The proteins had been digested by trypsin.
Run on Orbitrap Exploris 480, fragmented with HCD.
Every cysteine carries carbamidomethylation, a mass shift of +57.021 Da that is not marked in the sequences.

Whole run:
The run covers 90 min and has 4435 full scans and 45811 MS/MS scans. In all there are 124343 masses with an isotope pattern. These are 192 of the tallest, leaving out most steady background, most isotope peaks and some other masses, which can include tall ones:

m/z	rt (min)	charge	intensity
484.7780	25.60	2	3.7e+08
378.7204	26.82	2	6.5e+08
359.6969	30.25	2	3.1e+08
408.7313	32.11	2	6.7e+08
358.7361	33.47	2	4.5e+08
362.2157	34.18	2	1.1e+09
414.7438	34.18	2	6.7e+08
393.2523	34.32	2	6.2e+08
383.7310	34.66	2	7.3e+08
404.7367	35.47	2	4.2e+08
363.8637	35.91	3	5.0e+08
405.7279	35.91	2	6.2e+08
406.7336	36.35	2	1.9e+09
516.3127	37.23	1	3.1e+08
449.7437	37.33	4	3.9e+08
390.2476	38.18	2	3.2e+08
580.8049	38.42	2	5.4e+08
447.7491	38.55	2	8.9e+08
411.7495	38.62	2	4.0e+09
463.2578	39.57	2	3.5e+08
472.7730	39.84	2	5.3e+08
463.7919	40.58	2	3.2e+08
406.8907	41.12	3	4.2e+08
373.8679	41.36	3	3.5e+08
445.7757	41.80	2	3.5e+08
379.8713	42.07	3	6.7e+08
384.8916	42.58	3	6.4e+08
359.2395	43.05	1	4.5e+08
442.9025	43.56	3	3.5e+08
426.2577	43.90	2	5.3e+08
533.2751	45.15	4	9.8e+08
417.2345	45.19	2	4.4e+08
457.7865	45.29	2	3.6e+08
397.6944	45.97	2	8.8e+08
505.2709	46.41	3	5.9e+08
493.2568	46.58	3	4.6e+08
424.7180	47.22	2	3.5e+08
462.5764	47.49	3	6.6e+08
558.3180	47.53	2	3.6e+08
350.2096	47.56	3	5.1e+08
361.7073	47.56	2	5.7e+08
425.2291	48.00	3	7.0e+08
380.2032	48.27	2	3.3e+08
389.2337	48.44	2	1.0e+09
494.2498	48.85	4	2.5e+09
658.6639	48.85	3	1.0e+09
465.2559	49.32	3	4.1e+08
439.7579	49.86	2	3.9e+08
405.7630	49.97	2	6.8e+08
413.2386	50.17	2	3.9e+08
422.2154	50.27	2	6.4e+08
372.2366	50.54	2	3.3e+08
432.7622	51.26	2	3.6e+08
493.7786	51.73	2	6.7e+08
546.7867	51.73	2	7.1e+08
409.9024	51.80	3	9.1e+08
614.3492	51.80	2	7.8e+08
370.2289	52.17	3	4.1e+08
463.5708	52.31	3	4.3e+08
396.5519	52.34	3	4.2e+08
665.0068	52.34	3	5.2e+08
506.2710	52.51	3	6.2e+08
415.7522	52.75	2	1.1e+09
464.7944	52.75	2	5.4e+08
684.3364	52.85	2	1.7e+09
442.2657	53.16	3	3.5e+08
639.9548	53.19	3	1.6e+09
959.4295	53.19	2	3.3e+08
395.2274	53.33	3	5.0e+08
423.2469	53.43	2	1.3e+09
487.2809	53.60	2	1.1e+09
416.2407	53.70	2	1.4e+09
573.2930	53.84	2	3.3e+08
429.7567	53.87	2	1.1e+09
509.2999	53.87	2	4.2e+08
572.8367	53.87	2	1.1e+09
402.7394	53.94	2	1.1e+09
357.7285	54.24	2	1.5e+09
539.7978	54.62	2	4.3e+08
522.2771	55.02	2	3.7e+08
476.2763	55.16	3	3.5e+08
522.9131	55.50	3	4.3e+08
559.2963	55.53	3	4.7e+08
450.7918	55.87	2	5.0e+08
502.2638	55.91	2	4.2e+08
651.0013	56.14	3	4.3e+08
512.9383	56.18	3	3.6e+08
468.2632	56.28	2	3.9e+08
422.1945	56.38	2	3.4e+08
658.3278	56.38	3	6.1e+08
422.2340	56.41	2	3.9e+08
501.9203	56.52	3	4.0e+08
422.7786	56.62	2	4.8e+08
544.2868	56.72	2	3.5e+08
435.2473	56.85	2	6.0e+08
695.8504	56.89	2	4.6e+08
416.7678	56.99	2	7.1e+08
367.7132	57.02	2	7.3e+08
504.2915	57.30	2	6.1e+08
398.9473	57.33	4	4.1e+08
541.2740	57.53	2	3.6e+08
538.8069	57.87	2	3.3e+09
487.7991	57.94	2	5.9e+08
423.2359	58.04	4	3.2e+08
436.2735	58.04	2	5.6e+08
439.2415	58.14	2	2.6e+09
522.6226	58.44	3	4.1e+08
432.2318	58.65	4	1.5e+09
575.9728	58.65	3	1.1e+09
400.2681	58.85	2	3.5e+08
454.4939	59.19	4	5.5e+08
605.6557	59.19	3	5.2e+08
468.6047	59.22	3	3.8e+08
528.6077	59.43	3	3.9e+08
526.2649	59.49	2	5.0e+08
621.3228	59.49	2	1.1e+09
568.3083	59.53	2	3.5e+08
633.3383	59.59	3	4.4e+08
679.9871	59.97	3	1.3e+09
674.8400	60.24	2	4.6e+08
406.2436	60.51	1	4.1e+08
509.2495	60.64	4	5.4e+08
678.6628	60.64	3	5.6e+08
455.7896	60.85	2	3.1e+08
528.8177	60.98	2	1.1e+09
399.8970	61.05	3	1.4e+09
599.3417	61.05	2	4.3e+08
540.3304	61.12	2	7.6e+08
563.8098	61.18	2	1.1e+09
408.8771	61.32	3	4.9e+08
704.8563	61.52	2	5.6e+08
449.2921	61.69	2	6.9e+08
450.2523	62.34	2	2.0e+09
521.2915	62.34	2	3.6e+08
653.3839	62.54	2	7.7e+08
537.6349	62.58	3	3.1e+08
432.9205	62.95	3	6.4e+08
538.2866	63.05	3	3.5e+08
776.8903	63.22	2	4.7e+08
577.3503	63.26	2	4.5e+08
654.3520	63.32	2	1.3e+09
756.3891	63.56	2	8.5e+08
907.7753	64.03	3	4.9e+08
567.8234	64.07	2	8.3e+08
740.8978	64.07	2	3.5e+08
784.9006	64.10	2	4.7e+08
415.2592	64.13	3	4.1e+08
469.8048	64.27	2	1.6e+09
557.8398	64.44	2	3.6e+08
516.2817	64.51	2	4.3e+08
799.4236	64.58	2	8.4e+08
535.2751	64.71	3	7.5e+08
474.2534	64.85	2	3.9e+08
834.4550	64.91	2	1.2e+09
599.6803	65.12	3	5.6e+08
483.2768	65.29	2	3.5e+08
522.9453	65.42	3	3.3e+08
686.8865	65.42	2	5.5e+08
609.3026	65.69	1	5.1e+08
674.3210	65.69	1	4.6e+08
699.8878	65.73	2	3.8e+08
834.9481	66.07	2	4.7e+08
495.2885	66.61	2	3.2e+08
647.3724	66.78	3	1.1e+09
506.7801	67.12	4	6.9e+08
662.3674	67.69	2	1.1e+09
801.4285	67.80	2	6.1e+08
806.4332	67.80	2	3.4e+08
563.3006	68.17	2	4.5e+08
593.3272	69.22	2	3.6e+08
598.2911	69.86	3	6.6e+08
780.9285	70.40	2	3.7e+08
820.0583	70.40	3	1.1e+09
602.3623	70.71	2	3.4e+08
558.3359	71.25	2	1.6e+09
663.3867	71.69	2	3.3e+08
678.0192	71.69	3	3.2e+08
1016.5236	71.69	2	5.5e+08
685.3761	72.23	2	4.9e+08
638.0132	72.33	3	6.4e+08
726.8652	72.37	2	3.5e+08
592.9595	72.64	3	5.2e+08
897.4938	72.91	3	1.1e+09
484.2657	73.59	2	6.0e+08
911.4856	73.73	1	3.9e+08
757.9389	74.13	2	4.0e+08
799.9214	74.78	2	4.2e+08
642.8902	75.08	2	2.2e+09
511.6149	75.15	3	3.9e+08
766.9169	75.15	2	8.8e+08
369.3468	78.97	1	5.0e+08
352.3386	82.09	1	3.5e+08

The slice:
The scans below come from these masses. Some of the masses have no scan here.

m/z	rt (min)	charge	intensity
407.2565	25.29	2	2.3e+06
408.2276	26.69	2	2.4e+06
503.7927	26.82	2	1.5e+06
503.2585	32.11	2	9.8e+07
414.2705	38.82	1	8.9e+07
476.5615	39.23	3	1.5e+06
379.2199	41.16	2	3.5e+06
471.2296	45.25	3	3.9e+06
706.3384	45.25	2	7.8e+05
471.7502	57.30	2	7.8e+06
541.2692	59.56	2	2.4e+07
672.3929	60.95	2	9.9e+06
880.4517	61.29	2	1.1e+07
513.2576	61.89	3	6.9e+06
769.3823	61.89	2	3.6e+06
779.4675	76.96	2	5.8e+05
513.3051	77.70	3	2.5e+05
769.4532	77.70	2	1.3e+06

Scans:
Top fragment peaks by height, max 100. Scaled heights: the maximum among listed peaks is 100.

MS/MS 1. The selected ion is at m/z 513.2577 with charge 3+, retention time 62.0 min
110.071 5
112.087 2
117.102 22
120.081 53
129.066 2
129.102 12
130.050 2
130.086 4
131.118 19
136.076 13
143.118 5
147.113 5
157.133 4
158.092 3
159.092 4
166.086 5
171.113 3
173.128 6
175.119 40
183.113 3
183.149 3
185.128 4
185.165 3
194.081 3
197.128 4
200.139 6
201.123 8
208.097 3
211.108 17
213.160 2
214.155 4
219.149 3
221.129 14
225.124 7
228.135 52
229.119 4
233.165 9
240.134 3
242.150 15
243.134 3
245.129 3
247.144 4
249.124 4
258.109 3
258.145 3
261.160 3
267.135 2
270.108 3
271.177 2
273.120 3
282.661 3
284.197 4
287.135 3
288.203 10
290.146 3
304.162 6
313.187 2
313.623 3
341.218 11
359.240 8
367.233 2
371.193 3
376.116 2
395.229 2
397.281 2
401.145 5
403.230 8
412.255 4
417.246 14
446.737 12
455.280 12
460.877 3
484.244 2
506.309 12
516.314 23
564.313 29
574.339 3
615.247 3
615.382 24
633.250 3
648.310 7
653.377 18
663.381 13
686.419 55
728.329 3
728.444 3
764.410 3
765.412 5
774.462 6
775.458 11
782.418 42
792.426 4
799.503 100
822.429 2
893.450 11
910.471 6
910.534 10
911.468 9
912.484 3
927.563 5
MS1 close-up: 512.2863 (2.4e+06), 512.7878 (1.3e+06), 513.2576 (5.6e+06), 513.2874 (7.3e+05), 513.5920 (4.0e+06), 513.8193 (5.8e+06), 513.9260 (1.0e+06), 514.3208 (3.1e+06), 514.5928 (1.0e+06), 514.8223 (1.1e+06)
Annotated peaks: 112.09 [R-17 immonium], 120.08 [F immonium], 158.09 [y1-17], 175.12 [y1], 240.13 [b2-18], 258.15 [b2], 282.66 [y4(2+)], 287.14 [y2-17], 304.16 [y2], 417.25 [y3], 564.31 [y4], 615.25 [b5-18], 633.25 [b5], 663.38 [y5], 728.33 [b6-18], 792.43 [y6]
Candidates:
#1 EKMEDLEVFIER (confident, 99%)

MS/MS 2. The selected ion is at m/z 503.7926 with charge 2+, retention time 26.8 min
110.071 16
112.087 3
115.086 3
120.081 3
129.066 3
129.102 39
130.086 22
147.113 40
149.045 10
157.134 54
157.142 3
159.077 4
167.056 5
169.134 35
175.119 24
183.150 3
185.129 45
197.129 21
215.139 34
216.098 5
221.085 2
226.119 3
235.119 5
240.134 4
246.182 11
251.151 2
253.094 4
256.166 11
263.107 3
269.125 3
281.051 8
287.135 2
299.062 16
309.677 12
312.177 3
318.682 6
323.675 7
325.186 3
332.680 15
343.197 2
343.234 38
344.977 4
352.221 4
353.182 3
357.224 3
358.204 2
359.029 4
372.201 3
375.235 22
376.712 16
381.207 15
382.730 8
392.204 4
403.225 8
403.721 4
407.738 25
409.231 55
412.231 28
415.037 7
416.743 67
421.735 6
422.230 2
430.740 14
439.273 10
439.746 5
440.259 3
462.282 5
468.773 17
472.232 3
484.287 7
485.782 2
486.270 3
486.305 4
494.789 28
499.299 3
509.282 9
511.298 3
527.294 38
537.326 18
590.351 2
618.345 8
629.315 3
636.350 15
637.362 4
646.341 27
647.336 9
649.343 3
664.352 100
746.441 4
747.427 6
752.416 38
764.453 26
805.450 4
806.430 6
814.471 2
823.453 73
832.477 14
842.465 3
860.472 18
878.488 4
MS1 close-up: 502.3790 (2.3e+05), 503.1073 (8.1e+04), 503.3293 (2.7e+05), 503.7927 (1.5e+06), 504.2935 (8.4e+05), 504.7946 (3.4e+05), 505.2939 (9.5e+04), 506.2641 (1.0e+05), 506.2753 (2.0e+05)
Annotated peaks: 110.07 [H immonium], 112.09 [R-17 immonium], 129.10 [y1-18], 130.09 [y1-17], 147.11 [y1], 215.14 [a2], 246.18 [y2], 323.68 [b5-18(2+)], 332.68 [b5(2+)], 343.20 [a3], 343.23 [y3], 353.18 [b3-18], 372.20 [b6-18(2+)], 381.21 [b6(2+)], 382.73 [y6(2+)], 421.74 [b7-18(2+)], 422.23 [b7-17(2+)], 430.74 [b7(2+)], 439.27 [y7(2+)], 462.28 [y4-18], 494.79 [parent-18(2+)], 499.30 [a4], 509.28 [b4-18], 527.29 [b4], 646.34 [b5-18], 664.35 [b5], 747.43 [y6-17], 764.45 [y6], 832.48 [a7], 842.47 [b7-18], 860.47 [b7]
Candidates:
#1 EIQRHPVK (confident, 99%)

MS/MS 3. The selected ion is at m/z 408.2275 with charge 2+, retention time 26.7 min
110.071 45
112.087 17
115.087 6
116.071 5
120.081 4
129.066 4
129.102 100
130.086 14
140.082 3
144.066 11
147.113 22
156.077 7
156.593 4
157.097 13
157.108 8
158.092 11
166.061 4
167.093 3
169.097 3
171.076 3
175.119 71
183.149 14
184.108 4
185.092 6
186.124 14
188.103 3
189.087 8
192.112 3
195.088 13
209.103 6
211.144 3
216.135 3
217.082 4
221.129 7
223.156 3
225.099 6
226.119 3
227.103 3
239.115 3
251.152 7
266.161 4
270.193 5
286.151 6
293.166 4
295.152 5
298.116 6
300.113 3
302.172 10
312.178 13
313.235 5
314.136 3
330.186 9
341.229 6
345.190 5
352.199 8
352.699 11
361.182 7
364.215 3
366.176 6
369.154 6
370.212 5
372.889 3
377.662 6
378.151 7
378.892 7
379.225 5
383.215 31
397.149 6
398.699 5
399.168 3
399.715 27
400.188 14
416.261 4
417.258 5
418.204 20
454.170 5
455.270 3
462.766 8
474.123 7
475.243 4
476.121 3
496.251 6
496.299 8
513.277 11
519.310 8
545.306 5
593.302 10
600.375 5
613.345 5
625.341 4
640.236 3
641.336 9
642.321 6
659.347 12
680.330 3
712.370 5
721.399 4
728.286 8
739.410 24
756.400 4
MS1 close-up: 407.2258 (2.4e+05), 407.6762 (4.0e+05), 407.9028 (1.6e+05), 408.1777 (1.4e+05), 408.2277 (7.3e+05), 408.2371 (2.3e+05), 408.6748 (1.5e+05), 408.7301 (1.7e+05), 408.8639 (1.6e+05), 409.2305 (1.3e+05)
Annotated peaks: nothing assigned
Candidates: no confident match

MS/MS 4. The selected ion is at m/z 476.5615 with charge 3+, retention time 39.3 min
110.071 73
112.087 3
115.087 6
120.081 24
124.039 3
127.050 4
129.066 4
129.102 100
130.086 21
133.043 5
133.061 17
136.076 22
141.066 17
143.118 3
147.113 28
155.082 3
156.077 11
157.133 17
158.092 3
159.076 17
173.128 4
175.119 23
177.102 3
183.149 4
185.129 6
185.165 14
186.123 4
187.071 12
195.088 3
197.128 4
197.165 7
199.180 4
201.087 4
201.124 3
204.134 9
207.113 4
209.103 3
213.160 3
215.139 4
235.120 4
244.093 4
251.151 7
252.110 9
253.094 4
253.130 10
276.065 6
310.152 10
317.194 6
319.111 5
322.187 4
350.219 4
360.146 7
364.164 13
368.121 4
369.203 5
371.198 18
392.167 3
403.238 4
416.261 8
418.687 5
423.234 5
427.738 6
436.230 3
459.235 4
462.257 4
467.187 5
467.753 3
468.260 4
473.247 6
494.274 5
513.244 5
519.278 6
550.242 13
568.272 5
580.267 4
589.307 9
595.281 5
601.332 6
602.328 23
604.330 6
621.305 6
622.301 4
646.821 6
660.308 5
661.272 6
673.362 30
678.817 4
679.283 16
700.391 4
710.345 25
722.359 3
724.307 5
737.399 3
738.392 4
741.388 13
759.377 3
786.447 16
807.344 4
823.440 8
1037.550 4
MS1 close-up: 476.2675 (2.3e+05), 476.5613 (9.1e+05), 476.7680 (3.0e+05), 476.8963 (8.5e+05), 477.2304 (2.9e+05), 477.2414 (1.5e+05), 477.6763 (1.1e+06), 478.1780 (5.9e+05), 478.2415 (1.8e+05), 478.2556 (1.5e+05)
Annotated peaks: 110.07 [H immonium], 112.09 [R-17 immonium], 158.09 [y1-17], 159.08 [a2], 175.12 [y1], 187.07 [b2], 244.09 [b3], 252.11 [int GGH], 317.19 [y3], 322.19 [int HLA], 416.26 [y4], 462.26 [y9(2+)], 519.28 [y11(2+)], 589.31 [y13-64(2+)], 602.33 [y6], 621.31 [y13(2+)], 646.82 [y14-64(2+)], 673.36 [y7], 678.82 [y14(2+)], 786.45 [y8], 1037.55 [y11]
Candidates:
#1 ADGM(ox)GGHLAGEVAAR (confident, 99%)

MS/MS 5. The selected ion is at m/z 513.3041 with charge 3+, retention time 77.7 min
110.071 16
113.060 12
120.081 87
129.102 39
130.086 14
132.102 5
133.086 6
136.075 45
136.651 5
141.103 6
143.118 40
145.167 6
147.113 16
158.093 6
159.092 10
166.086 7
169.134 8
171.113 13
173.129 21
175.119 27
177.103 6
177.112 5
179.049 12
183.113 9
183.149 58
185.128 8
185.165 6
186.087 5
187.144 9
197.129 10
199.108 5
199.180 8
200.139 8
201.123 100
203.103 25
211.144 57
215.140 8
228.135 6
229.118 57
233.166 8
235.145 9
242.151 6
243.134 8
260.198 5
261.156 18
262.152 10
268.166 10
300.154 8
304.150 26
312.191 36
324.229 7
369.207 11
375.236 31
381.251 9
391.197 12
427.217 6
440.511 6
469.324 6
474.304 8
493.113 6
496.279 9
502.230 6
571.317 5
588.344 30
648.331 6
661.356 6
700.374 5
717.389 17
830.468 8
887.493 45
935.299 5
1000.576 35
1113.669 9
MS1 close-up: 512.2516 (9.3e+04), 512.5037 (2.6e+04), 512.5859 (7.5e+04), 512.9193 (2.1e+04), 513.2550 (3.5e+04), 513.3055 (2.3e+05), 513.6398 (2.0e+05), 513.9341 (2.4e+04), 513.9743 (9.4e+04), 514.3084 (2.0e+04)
Annotated peaks: 158.09 [y1-17], 175.12 [y1], 201.12 [a2], 229.12 [b2], 262.15 [y2], 300.15 [int GLE], 324.23 [int PLL], 375.24 [y3], 381.25 [int PLLG], 474.30 [y4], 571.32 [y5-17], 588.34 [y5], 717.39 [y6], 830.47 [y7], 887.49 [y8], 1000.58 [y9], 1113.67 [y10]
Candidates:
#1 DIVPLLGLENVLSR (confident, 99%)

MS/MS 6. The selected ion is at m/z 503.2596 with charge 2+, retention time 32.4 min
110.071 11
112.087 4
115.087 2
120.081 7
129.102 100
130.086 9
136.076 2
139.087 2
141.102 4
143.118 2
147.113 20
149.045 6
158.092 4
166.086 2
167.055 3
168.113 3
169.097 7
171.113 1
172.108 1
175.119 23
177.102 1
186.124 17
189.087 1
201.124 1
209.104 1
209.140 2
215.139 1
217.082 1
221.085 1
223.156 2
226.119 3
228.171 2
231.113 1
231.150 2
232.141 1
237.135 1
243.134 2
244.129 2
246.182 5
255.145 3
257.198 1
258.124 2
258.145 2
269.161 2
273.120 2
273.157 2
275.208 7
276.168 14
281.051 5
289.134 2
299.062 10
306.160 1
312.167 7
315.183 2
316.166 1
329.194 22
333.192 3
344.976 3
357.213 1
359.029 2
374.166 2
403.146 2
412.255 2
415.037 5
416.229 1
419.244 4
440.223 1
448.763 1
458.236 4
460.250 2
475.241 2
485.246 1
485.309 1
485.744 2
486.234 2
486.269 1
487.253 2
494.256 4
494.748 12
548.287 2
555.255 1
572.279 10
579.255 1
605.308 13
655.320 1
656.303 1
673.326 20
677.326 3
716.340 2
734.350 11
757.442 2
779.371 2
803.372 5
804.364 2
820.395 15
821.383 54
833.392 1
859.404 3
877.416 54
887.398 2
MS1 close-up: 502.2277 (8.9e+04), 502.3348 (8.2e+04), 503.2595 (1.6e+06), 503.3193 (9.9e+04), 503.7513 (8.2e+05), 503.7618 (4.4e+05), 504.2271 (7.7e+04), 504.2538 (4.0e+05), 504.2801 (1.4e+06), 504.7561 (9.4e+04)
Annotated peaks: 112.09 [R-17 immonium], 120.08 [F immonium], 158.09 [y1-17], 168.11 [b2-18], 169.10 [b2-17], 175.12 [y1], 186.12 [b2], 232.14 [y2], 312.17 [y3-17], 315.18 [b3-18], 316.17 [b3-17], 329.19 [y3], 333.19 [b3], 416.23 [b4-18], 440.22 [y4-18], 458.24 [y4], 494.26 [parent-18(2+)], 494.75 [parent-17(2+)], 548.29 [b5], 555.26 [y5-17], 572.28 [y5], 655.32 [y6-18], 656.30 [y6-17], 673.33 [y6], 677.33 [b6], 803.37 [y7-17], 820.40 [y7], 859.40 [y8-18], 877.42 [y8]
Candidates:
#1 KGFTNEPGR (confident, 99%)

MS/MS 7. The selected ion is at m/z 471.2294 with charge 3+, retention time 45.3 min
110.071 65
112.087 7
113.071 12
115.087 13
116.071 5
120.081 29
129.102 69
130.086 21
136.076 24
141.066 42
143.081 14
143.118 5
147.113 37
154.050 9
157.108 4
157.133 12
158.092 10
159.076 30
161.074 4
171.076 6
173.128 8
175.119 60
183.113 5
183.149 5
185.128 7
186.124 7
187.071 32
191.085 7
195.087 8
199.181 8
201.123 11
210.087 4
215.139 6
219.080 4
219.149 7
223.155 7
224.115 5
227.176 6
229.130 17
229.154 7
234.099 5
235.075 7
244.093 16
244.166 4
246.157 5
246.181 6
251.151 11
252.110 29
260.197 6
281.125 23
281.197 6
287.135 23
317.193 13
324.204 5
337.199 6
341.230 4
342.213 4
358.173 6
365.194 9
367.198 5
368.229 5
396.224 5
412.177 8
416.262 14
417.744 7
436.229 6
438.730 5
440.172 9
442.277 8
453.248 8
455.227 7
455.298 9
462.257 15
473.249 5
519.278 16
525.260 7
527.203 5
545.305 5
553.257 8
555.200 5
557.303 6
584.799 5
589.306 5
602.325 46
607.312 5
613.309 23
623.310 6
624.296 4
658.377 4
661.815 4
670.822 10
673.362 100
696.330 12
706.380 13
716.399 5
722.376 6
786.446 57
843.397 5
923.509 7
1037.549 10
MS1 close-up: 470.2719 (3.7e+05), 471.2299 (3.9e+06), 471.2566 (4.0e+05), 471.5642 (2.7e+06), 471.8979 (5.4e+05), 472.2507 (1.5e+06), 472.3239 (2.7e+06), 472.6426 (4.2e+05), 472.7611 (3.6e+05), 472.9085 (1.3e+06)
Relative to scan 4, the neutral mass is about 16.00 Da lighter. The peaks in common include scan 4's y3, y4, y6, y7, y8, y9(2+), y11 and y11(2+). Shifted by that mass, divided by the ion's charge: scan 4's y13(2+) to 613.31, y14(2+) to 670.82.
Annotated peaks: 110.07 [H immonium], 112.09 [R-17 immonium], 115.09 [int AA-28], 143.08 [int AA], 157.11 [y1-18], 157.13 [int LA-28], 158.09 [y1-17], 159.08 [a2], 175.12 [y1], 185.13 [int LA], 187.07 [b2], 195.09 [int GH], 223.16 [int HL-28], 229.13 [y2-17], 244.09 [b3], 246.16 [y2], 251.15 [int HL], 252.11 [int GGH], 317.19 [y3], 365.19 [int GGHL], 416.26 [y4], 453.25 [y9-18(2+)], 462.26 [y9(2+)], 519.28 [y11(2+)], 545.31 [y5], 584.80 [y12(2+)], 602.33 [y6], 613.31 [y13(2+)], 661.82 [y14-18(2+)], 670.82 [y14(2+)], 673.36 [y7], 786.45 [y8], 923.51 [y9], 1037.55 [y11]
Candidates:
#1 ADGMGGHLAGEVAAR (confident, 99%)

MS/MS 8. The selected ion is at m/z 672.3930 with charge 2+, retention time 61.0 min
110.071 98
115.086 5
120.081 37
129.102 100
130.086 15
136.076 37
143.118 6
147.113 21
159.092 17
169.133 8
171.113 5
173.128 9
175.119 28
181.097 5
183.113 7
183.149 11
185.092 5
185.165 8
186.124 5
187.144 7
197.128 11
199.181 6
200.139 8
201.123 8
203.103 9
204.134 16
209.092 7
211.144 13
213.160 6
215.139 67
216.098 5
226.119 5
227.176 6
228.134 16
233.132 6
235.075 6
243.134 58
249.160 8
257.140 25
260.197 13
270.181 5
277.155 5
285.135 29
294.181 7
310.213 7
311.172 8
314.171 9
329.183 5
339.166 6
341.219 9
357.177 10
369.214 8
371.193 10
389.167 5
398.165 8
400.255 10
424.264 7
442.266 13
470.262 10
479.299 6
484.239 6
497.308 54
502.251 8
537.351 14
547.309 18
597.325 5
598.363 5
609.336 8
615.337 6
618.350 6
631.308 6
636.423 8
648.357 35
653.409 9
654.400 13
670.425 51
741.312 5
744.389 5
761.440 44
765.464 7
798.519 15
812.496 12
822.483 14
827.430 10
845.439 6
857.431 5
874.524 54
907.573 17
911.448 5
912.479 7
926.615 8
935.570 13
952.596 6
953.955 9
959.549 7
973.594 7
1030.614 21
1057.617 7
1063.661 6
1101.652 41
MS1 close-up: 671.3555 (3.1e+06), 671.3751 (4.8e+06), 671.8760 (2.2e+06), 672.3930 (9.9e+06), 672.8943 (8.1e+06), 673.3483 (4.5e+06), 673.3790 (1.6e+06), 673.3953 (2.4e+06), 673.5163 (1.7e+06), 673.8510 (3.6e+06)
Annotated peaks: 129.10 [y1-18], 130.09 [y1-17], 147.11 [y1], 215.14 [a2], 228.13 [int AGV], 243.13 [b2], 260.20 [y2], 270.18 [int GVI], 314.17 [b3], 341.22 [int AGVI], 357.18 [int EAGV], 371.19 [b4], 389.17 [int TGTE], 442.27 [a5], 470.26 [b5], 547.31 [y5], 648.36 [y6], 761.44 [y7], 874.52 [y8], 973.59 [y9], 1030.61 [y10], 1101.65 [y11]
Candidates:
#1 LEAGVILTGTEIK (confident, 99%)

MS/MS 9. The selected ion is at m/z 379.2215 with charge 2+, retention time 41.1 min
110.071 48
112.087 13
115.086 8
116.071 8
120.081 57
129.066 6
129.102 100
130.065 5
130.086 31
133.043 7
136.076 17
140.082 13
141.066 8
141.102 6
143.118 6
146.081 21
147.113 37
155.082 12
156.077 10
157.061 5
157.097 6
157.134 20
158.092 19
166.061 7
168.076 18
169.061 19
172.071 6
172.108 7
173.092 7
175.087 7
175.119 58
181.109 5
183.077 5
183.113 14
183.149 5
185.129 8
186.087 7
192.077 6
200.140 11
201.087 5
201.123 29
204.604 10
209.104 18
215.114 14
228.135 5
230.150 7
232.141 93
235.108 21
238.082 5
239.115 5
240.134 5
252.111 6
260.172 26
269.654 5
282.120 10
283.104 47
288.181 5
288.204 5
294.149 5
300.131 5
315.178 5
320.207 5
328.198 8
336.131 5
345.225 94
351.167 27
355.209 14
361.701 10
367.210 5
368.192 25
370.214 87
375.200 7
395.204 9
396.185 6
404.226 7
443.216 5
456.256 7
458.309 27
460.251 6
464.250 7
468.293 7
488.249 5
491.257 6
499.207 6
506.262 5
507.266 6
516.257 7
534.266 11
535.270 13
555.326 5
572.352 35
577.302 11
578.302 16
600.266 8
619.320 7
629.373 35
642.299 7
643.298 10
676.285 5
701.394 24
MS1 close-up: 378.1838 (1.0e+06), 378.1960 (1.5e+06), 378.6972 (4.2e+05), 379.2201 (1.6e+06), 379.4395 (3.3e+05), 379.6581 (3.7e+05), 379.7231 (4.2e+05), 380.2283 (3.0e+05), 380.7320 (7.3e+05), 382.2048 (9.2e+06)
Annotated peaks: 112.09 [R-17 immonium], 158.09 [a2], 168.08 [b2-18], 169.06 [b2-17], 175.12 [y1], 186.09 [b2], 215.11 [y2-17], 232.14 [y2], 282.12 [b3-18], 283.10 [b3-17], 300.13 [b3], 328.20 [y3-17], 345.23 [y3], 370.21 [parent-18(2+)], 395.20 [b4-18], 396.19 [b4-17], 458.31 [y4], 555.33 [y5-17], 572.35 [y5], 629.37 [y6]
Candidates:
#1 QGNILGR (probable, 90%)

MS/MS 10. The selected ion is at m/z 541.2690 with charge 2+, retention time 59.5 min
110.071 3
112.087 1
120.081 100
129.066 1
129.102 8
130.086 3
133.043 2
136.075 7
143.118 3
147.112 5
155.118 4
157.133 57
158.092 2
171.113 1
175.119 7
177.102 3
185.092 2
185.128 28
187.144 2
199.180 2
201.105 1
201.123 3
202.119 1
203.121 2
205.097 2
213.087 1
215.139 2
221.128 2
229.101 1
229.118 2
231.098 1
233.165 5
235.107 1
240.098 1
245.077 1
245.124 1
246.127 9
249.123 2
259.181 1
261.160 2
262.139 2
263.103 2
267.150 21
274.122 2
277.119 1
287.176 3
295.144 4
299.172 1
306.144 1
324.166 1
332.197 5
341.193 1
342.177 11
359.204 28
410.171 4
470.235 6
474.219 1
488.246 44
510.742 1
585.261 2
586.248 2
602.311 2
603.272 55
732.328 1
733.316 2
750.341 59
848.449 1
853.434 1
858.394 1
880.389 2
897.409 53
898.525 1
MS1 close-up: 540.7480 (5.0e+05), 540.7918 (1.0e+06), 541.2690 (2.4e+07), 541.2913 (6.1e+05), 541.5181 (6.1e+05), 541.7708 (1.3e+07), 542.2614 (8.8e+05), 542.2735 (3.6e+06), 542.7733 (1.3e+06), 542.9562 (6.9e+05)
Annotated peaks: 112.09 [R-17 immonium], 120.08 [F immonium], 157.13 [a2], 158.09 [y1-17], 175.12 [y1], 185.09 [int PS], 185.13 [b2], 233.17 [int LF-28], 235.11 [int FD-28], 245.08 [int DE], 245.12 [y2-17], 261.16 [int LF], 263.10 [int FD], 267.15 [int FF-28], 295.14 [int FF], 332.20 [b3], 341.19 [y3-18], 342.18 [y3-17], 359.20 [y3], 410.17 [int FFD], 470.24 [y4-18], 488.25 [y4], 585.26 [y5-18], 586.25 [y5-17], 603.27 [y5], 732.33 [y6-18], 733.32 [y6-17], 750.34 [y6], 880.39 [y7-17], 897.41 [y7]
Candidates:
#1 ALFFDEPSR (confident, 99%)

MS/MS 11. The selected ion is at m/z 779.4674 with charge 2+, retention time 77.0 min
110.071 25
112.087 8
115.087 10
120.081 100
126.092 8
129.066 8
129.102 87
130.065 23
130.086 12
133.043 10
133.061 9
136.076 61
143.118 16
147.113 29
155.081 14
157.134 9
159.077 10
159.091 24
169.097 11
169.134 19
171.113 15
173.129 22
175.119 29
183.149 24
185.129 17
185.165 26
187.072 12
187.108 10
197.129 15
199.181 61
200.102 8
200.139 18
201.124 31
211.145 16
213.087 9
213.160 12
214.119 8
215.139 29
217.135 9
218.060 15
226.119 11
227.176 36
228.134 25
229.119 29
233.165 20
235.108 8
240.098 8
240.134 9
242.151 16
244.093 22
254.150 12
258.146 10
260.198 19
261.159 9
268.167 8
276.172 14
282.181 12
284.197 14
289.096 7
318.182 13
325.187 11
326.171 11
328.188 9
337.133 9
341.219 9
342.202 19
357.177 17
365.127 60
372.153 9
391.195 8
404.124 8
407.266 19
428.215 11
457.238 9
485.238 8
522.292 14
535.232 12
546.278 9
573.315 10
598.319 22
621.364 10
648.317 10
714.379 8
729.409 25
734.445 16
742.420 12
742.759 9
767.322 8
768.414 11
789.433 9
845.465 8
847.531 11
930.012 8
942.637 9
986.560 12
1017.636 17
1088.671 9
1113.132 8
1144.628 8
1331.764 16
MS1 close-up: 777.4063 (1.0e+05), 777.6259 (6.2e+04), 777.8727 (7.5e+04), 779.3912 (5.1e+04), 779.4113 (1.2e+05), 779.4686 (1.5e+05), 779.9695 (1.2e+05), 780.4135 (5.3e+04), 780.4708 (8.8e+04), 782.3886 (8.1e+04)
Annotated peaks: 120.08 [F immonium], 199.18 [a2], 227.18 [b2], 242.15 [int AGI], 260.20 [y2], 284.20 [int GII], 328.19 [int LVD], 342.20 [b3], 357.18 [int LDQ], 372.15 [int DQAG], 391.20 [int DFK], 407.27 [y3], 428.22 [int LDQA], 522.29 [y4], 598.32 [b6], 621.36 [y5], 734.45 [y6], 847.53 [y7], 1017.64 [y9], 1088.67 [y10], 1331.76 [y12]
Candidates:
#1 ILDQAGIILVDFKL (confident, 99%)

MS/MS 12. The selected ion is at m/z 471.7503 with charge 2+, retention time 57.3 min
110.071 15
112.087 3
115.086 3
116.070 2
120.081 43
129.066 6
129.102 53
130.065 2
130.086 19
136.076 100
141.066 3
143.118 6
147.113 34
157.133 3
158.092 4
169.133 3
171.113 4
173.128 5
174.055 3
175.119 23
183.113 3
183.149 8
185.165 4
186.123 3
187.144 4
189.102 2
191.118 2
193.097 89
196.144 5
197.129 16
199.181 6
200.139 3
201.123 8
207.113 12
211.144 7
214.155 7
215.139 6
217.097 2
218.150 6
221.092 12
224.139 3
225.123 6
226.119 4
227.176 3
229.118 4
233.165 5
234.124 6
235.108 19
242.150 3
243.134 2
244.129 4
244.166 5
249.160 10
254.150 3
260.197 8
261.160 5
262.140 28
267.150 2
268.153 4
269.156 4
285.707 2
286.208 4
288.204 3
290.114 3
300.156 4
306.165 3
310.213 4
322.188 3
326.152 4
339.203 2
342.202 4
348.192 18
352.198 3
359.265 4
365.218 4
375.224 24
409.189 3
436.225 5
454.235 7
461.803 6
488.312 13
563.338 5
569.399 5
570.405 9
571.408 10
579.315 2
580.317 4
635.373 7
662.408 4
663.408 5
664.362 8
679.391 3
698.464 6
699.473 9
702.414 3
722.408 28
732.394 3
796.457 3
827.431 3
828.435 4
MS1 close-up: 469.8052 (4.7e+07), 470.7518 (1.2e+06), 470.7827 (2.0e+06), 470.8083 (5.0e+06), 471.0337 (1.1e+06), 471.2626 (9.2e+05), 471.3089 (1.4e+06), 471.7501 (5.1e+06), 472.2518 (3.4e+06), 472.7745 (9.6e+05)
Annotated peaks: 120.08 [F immonium], 129.10 [y1-18], 130.09 [y1-17], 136.08 [Y immonium], 147.11 [y1], 193.10 [a2], 199.18 [int II-28], 201.12 [int ID-28], 207.11 [int SF-28], 217.10 [int SF-18], 221.09 [b2], 227.18 [int II], 229.12 [int ID], 233.17 [int FI-28], 235.11 [int SF], 244.13 [y2-18], 261.16 [int FI], 262.14 [y2], 290.11 [b3-18], 342.20 [int IID], 348.19 [int SFI], 375.22 [y3], 488.31 [y4], 635.37 [y5], 722.41 [y6]
Candidates:
#1 GYSFIIDK (confident, 99%)

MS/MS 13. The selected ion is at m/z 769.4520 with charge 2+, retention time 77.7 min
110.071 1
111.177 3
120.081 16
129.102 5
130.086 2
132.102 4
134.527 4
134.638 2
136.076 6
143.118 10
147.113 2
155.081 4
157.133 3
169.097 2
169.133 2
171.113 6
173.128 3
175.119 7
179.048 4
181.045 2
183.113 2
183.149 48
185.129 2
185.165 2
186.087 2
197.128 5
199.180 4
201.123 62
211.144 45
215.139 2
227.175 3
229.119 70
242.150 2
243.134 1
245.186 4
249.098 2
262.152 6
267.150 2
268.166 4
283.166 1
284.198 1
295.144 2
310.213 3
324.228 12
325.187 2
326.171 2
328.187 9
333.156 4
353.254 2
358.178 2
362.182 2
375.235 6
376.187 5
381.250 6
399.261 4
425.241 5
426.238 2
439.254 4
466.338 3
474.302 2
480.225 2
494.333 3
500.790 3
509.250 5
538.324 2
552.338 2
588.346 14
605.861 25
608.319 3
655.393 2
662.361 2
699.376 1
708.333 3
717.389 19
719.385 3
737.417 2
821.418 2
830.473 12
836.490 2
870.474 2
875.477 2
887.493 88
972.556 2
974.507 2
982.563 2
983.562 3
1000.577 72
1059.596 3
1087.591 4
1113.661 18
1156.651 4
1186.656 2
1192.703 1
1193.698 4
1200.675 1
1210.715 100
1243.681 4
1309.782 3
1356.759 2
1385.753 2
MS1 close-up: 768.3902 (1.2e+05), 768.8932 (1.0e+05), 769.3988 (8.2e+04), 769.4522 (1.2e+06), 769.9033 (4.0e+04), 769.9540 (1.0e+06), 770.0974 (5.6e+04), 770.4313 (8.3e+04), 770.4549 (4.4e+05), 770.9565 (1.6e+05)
The same neutral mass as scan 5, at another charge and at about the same time. Shared peaks include that scan's y3, y4, y5, y6, y7, y8, y9 and y10.
Annotated peaks: 143.12 [int LG-28], 169.13 [int VP-28], 171.11 [int LG], 175.12 [y1], 183.15 [int PL-28], 197.13 [int VP], 199.18 [int LL-28], 201.12 [a2], 211.14 [int PL], 215.14 [int LE-28], 227.18 [int LL], 229.12 [b2], 243.13 [int LE], 262.15 [y2], 284.20 [int LLG], 310.21 [int IVP], 324.23 [int PLL], 328.19 [b3], 375.24 [y3], 381.25 [int PLLG], 425.24 [b4], 474.30 [y4], 494.33 [int PLLGL], 500.79 [y9(2+)], 538.32 [b5], 588.35 [y5], 605.86 [y11(2+)], 655.39 [y12(2+)], 699.38 [y6-18], 717.39 [y6], 830.47 [y7], 870.47 [y8-17], 887.49 [y8], 982.56 [y9-18], 1000.58 [y9], 1113.66 [y10], 1192.70 [y11-18], 1193.70 [y11-17], 1210.72 [y11], 1309.78 [y12]
Candidates:
#1 DIVPLLGLENVLSR (confident, 99%)

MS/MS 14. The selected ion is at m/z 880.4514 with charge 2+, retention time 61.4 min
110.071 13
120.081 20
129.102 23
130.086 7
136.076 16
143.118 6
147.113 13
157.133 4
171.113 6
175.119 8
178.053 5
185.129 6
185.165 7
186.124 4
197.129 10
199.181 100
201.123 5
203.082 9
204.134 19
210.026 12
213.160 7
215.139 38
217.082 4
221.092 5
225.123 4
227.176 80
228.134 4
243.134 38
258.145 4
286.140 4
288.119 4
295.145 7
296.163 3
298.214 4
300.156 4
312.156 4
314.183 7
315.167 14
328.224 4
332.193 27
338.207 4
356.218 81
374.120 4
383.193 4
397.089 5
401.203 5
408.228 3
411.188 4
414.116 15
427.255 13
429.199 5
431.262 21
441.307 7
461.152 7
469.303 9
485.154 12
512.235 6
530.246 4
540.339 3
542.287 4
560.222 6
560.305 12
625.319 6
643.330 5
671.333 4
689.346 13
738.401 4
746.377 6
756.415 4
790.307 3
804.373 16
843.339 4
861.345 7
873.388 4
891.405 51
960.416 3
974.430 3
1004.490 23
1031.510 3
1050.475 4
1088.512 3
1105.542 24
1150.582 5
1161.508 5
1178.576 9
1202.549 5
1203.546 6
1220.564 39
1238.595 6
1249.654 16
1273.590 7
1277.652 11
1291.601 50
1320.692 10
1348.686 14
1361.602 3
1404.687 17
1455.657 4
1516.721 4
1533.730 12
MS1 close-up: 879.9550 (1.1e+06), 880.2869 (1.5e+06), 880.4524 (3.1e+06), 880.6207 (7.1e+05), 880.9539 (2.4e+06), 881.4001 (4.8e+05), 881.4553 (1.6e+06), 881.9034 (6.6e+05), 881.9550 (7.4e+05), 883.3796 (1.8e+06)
Annotated peaks: 129.10 [y1-18], 130.09 [y1-17], 147.11 [y1], 157.13 [int IA-28], 185.13 [int IA], 186.12 [y2-18], 197.13 [int TL-18], 199.18 [a2], 201.12 [int LS], 204.13 [y2], 215.14 [int TL], 217.08 [int DT], 225.12 [int IE-18], 227.18 [b2], 228.13 [int VQ], 243.13 [int IE], 288.12 [int ADT], 300.16 [int IAD], 314.18 [y3-18], 315.17 [y3-17], 328.22 [a3], 332.19 [y3], 338.21 [b3-18], 356.22 [b3], 374.12 [int DEE], 401.20 [int IADT], 427.26 [int IEIA], 429.20 [int EIAD], 431.26 [y4], 441.31 [a4], 461.15 [int SDEE], 469.30 [b4], 540.34 [b5], 560.31 [y5], 671.33 [y6-18], 689.35 [y6], 738.40 [b7-18], 756.42 [b7], 804.37 [y7], 873.39 [y8-18], 891.41 [y8], 1004.49 [y9], 1088.51 [y10-17], 1105.54 [y10], 1202.55 [y11-18], 1203.55 [y11-17], 1220.56 [y11], 1273.59 [y12-18], 1291.60 [y12], 1404.69 [y13], 1533.73 [y14]
Candidates:
#1 LIEIADTLSDEEVQGK (confident, 99%)

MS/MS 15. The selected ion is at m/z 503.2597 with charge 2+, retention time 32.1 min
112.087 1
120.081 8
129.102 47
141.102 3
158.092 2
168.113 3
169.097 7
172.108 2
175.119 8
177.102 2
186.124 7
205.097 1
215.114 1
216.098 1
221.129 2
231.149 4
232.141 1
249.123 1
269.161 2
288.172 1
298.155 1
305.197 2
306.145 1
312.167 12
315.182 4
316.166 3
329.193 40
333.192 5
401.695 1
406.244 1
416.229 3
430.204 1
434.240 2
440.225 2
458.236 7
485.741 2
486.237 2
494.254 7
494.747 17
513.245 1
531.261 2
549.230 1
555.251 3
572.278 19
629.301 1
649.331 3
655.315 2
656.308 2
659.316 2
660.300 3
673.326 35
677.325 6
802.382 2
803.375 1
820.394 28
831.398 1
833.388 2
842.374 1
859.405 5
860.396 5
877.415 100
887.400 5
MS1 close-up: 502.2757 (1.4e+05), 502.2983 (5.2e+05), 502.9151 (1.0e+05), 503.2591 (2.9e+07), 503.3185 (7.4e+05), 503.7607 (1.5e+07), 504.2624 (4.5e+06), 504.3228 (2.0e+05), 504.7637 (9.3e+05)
Same precursor as scan 6 and at about the same time. The peaks in common include scan 6's y1, y2, y3, y4, y5, y6, y7 and y8.
Annotated peaks: 112.09 [R-17 immonium], 120.08 [F immonium], 158.09 [y1-17], 168.11 [b2-18], 169.10 [b2-17], 175.12 [y1], 177.10 [int GF-28], 186.12 [b2], 205.10 [int GF], 215.11 [y2-17], 216.10 [int TN], 221.13 [int FT-28], 232.14 [y2], 249.12 [int FT], 305.20 [a3], 306.15 [int GFT], 312.17 [y3-17], 315.18 [b3-18], 316.17 [b3-17], 329.19 [y3], 333.19 [b3], 401.70 [y7-18(2+)], 406.24 [a4], 416.23 [b4-18], 430.20 [y8-18(2+)], 434.24 [b4], 440.23 [y4-18], 458.24 [y4], 494.25 [parent-18(2+)], 494.75 [parent-17(2+)], 531.26 [b5-17], 555.25 [y5-17], 572.28 [y5], 649.33 [a6], 655.32 [y6-18], 659.32 [b6-18], 660.30 [b6-17], 673.33 [y6], 677.33 [b6], 802.38 [y7-18], 803.38 [y7-17], 820.39 [y7], 831.40 [b8], 859.41 [y8-18], 860.40 [y8-17], 877.42 [y8]
Candidates:
#1 KGFTNEPGR (confident, 99%)

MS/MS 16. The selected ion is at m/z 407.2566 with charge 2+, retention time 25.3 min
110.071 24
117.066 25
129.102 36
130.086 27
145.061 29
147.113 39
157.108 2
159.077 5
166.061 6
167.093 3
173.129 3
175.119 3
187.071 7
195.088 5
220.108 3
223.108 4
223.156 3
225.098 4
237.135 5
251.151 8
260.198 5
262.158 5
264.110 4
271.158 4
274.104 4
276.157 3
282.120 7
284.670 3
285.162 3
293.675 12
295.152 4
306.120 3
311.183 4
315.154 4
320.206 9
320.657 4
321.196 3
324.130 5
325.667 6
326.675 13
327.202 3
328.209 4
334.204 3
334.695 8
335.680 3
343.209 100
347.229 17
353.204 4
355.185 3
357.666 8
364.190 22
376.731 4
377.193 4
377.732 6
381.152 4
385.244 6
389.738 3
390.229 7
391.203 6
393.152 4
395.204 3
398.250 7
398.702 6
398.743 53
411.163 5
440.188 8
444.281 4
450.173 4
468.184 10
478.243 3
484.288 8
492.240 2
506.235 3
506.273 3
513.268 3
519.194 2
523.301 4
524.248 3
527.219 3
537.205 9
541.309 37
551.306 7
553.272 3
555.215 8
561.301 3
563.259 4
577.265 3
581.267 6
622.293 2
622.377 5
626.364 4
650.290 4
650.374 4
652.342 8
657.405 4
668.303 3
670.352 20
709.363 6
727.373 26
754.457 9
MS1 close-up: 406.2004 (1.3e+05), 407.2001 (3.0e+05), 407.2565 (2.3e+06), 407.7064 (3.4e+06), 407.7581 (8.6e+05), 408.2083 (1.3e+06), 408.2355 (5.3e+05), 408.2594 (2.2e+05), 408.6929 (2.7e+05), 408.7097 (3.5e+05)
Annotated peaks: 129.10 [y1-18], 130.09 [y1-17], 147.11 [y1], 276.16 [b5-17(2+)], 284.67 [b5(2+)], 311.18 [int GRP], 334.20 [b6(2+)], 347.23 [y3], 353.20 [b3-17], 398.25 [parent-18(2+)], 398.74 [parent-17(2+)], 444.28 [y4], 551.31 [b5-17], 650.37 [b6-17], 657.41 [y6]
Candidates:
#1 RGRPTVK (probable, 95%)
Likely co-fragmented peptide: SGEGHSIK (2+, m/z 407.71): 145.06 [b2], 260.20 [y2], 274.10 [b3], 468.18 [b5], 484.29 [y4], 541.31 [y5], 555.22 [b6], 668.30 [b7], 670.35 [y6], 727.37 [y7]

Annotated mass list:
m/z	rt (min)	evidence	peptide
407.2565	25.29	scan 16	RGRPTVK
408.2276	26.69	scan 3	not assigned
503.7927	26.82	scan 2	EIQRHPVK
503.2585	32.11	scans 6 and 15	KGFTNEPGR
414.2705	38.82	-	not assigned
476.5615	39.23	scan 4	ADGM(ox)GGHLAGEVAAR
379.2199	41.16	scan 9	QGNILGR
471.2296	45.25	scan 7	ADGMGGHLAGEVAAR
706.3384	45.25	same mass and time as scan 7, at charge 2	ADGMGGHLAGEVAAR
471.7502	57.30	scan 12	GYSFIIDK
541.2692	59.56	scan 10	ALFFDEPSR
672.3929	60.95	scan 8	LEAGVILTGTEIK
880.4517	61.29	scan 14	LIEIADTLSDEEVQGK
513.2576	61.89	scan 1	EKMEDLEVFIER
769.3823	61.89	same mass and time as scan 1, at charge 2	EKMEDLEVFIER
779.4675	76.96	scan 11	ILDQAGIILVDFKL
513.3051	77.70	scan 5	DIVPLLGLENVLSR
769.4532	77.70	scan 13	DIVPLLGLENVLSR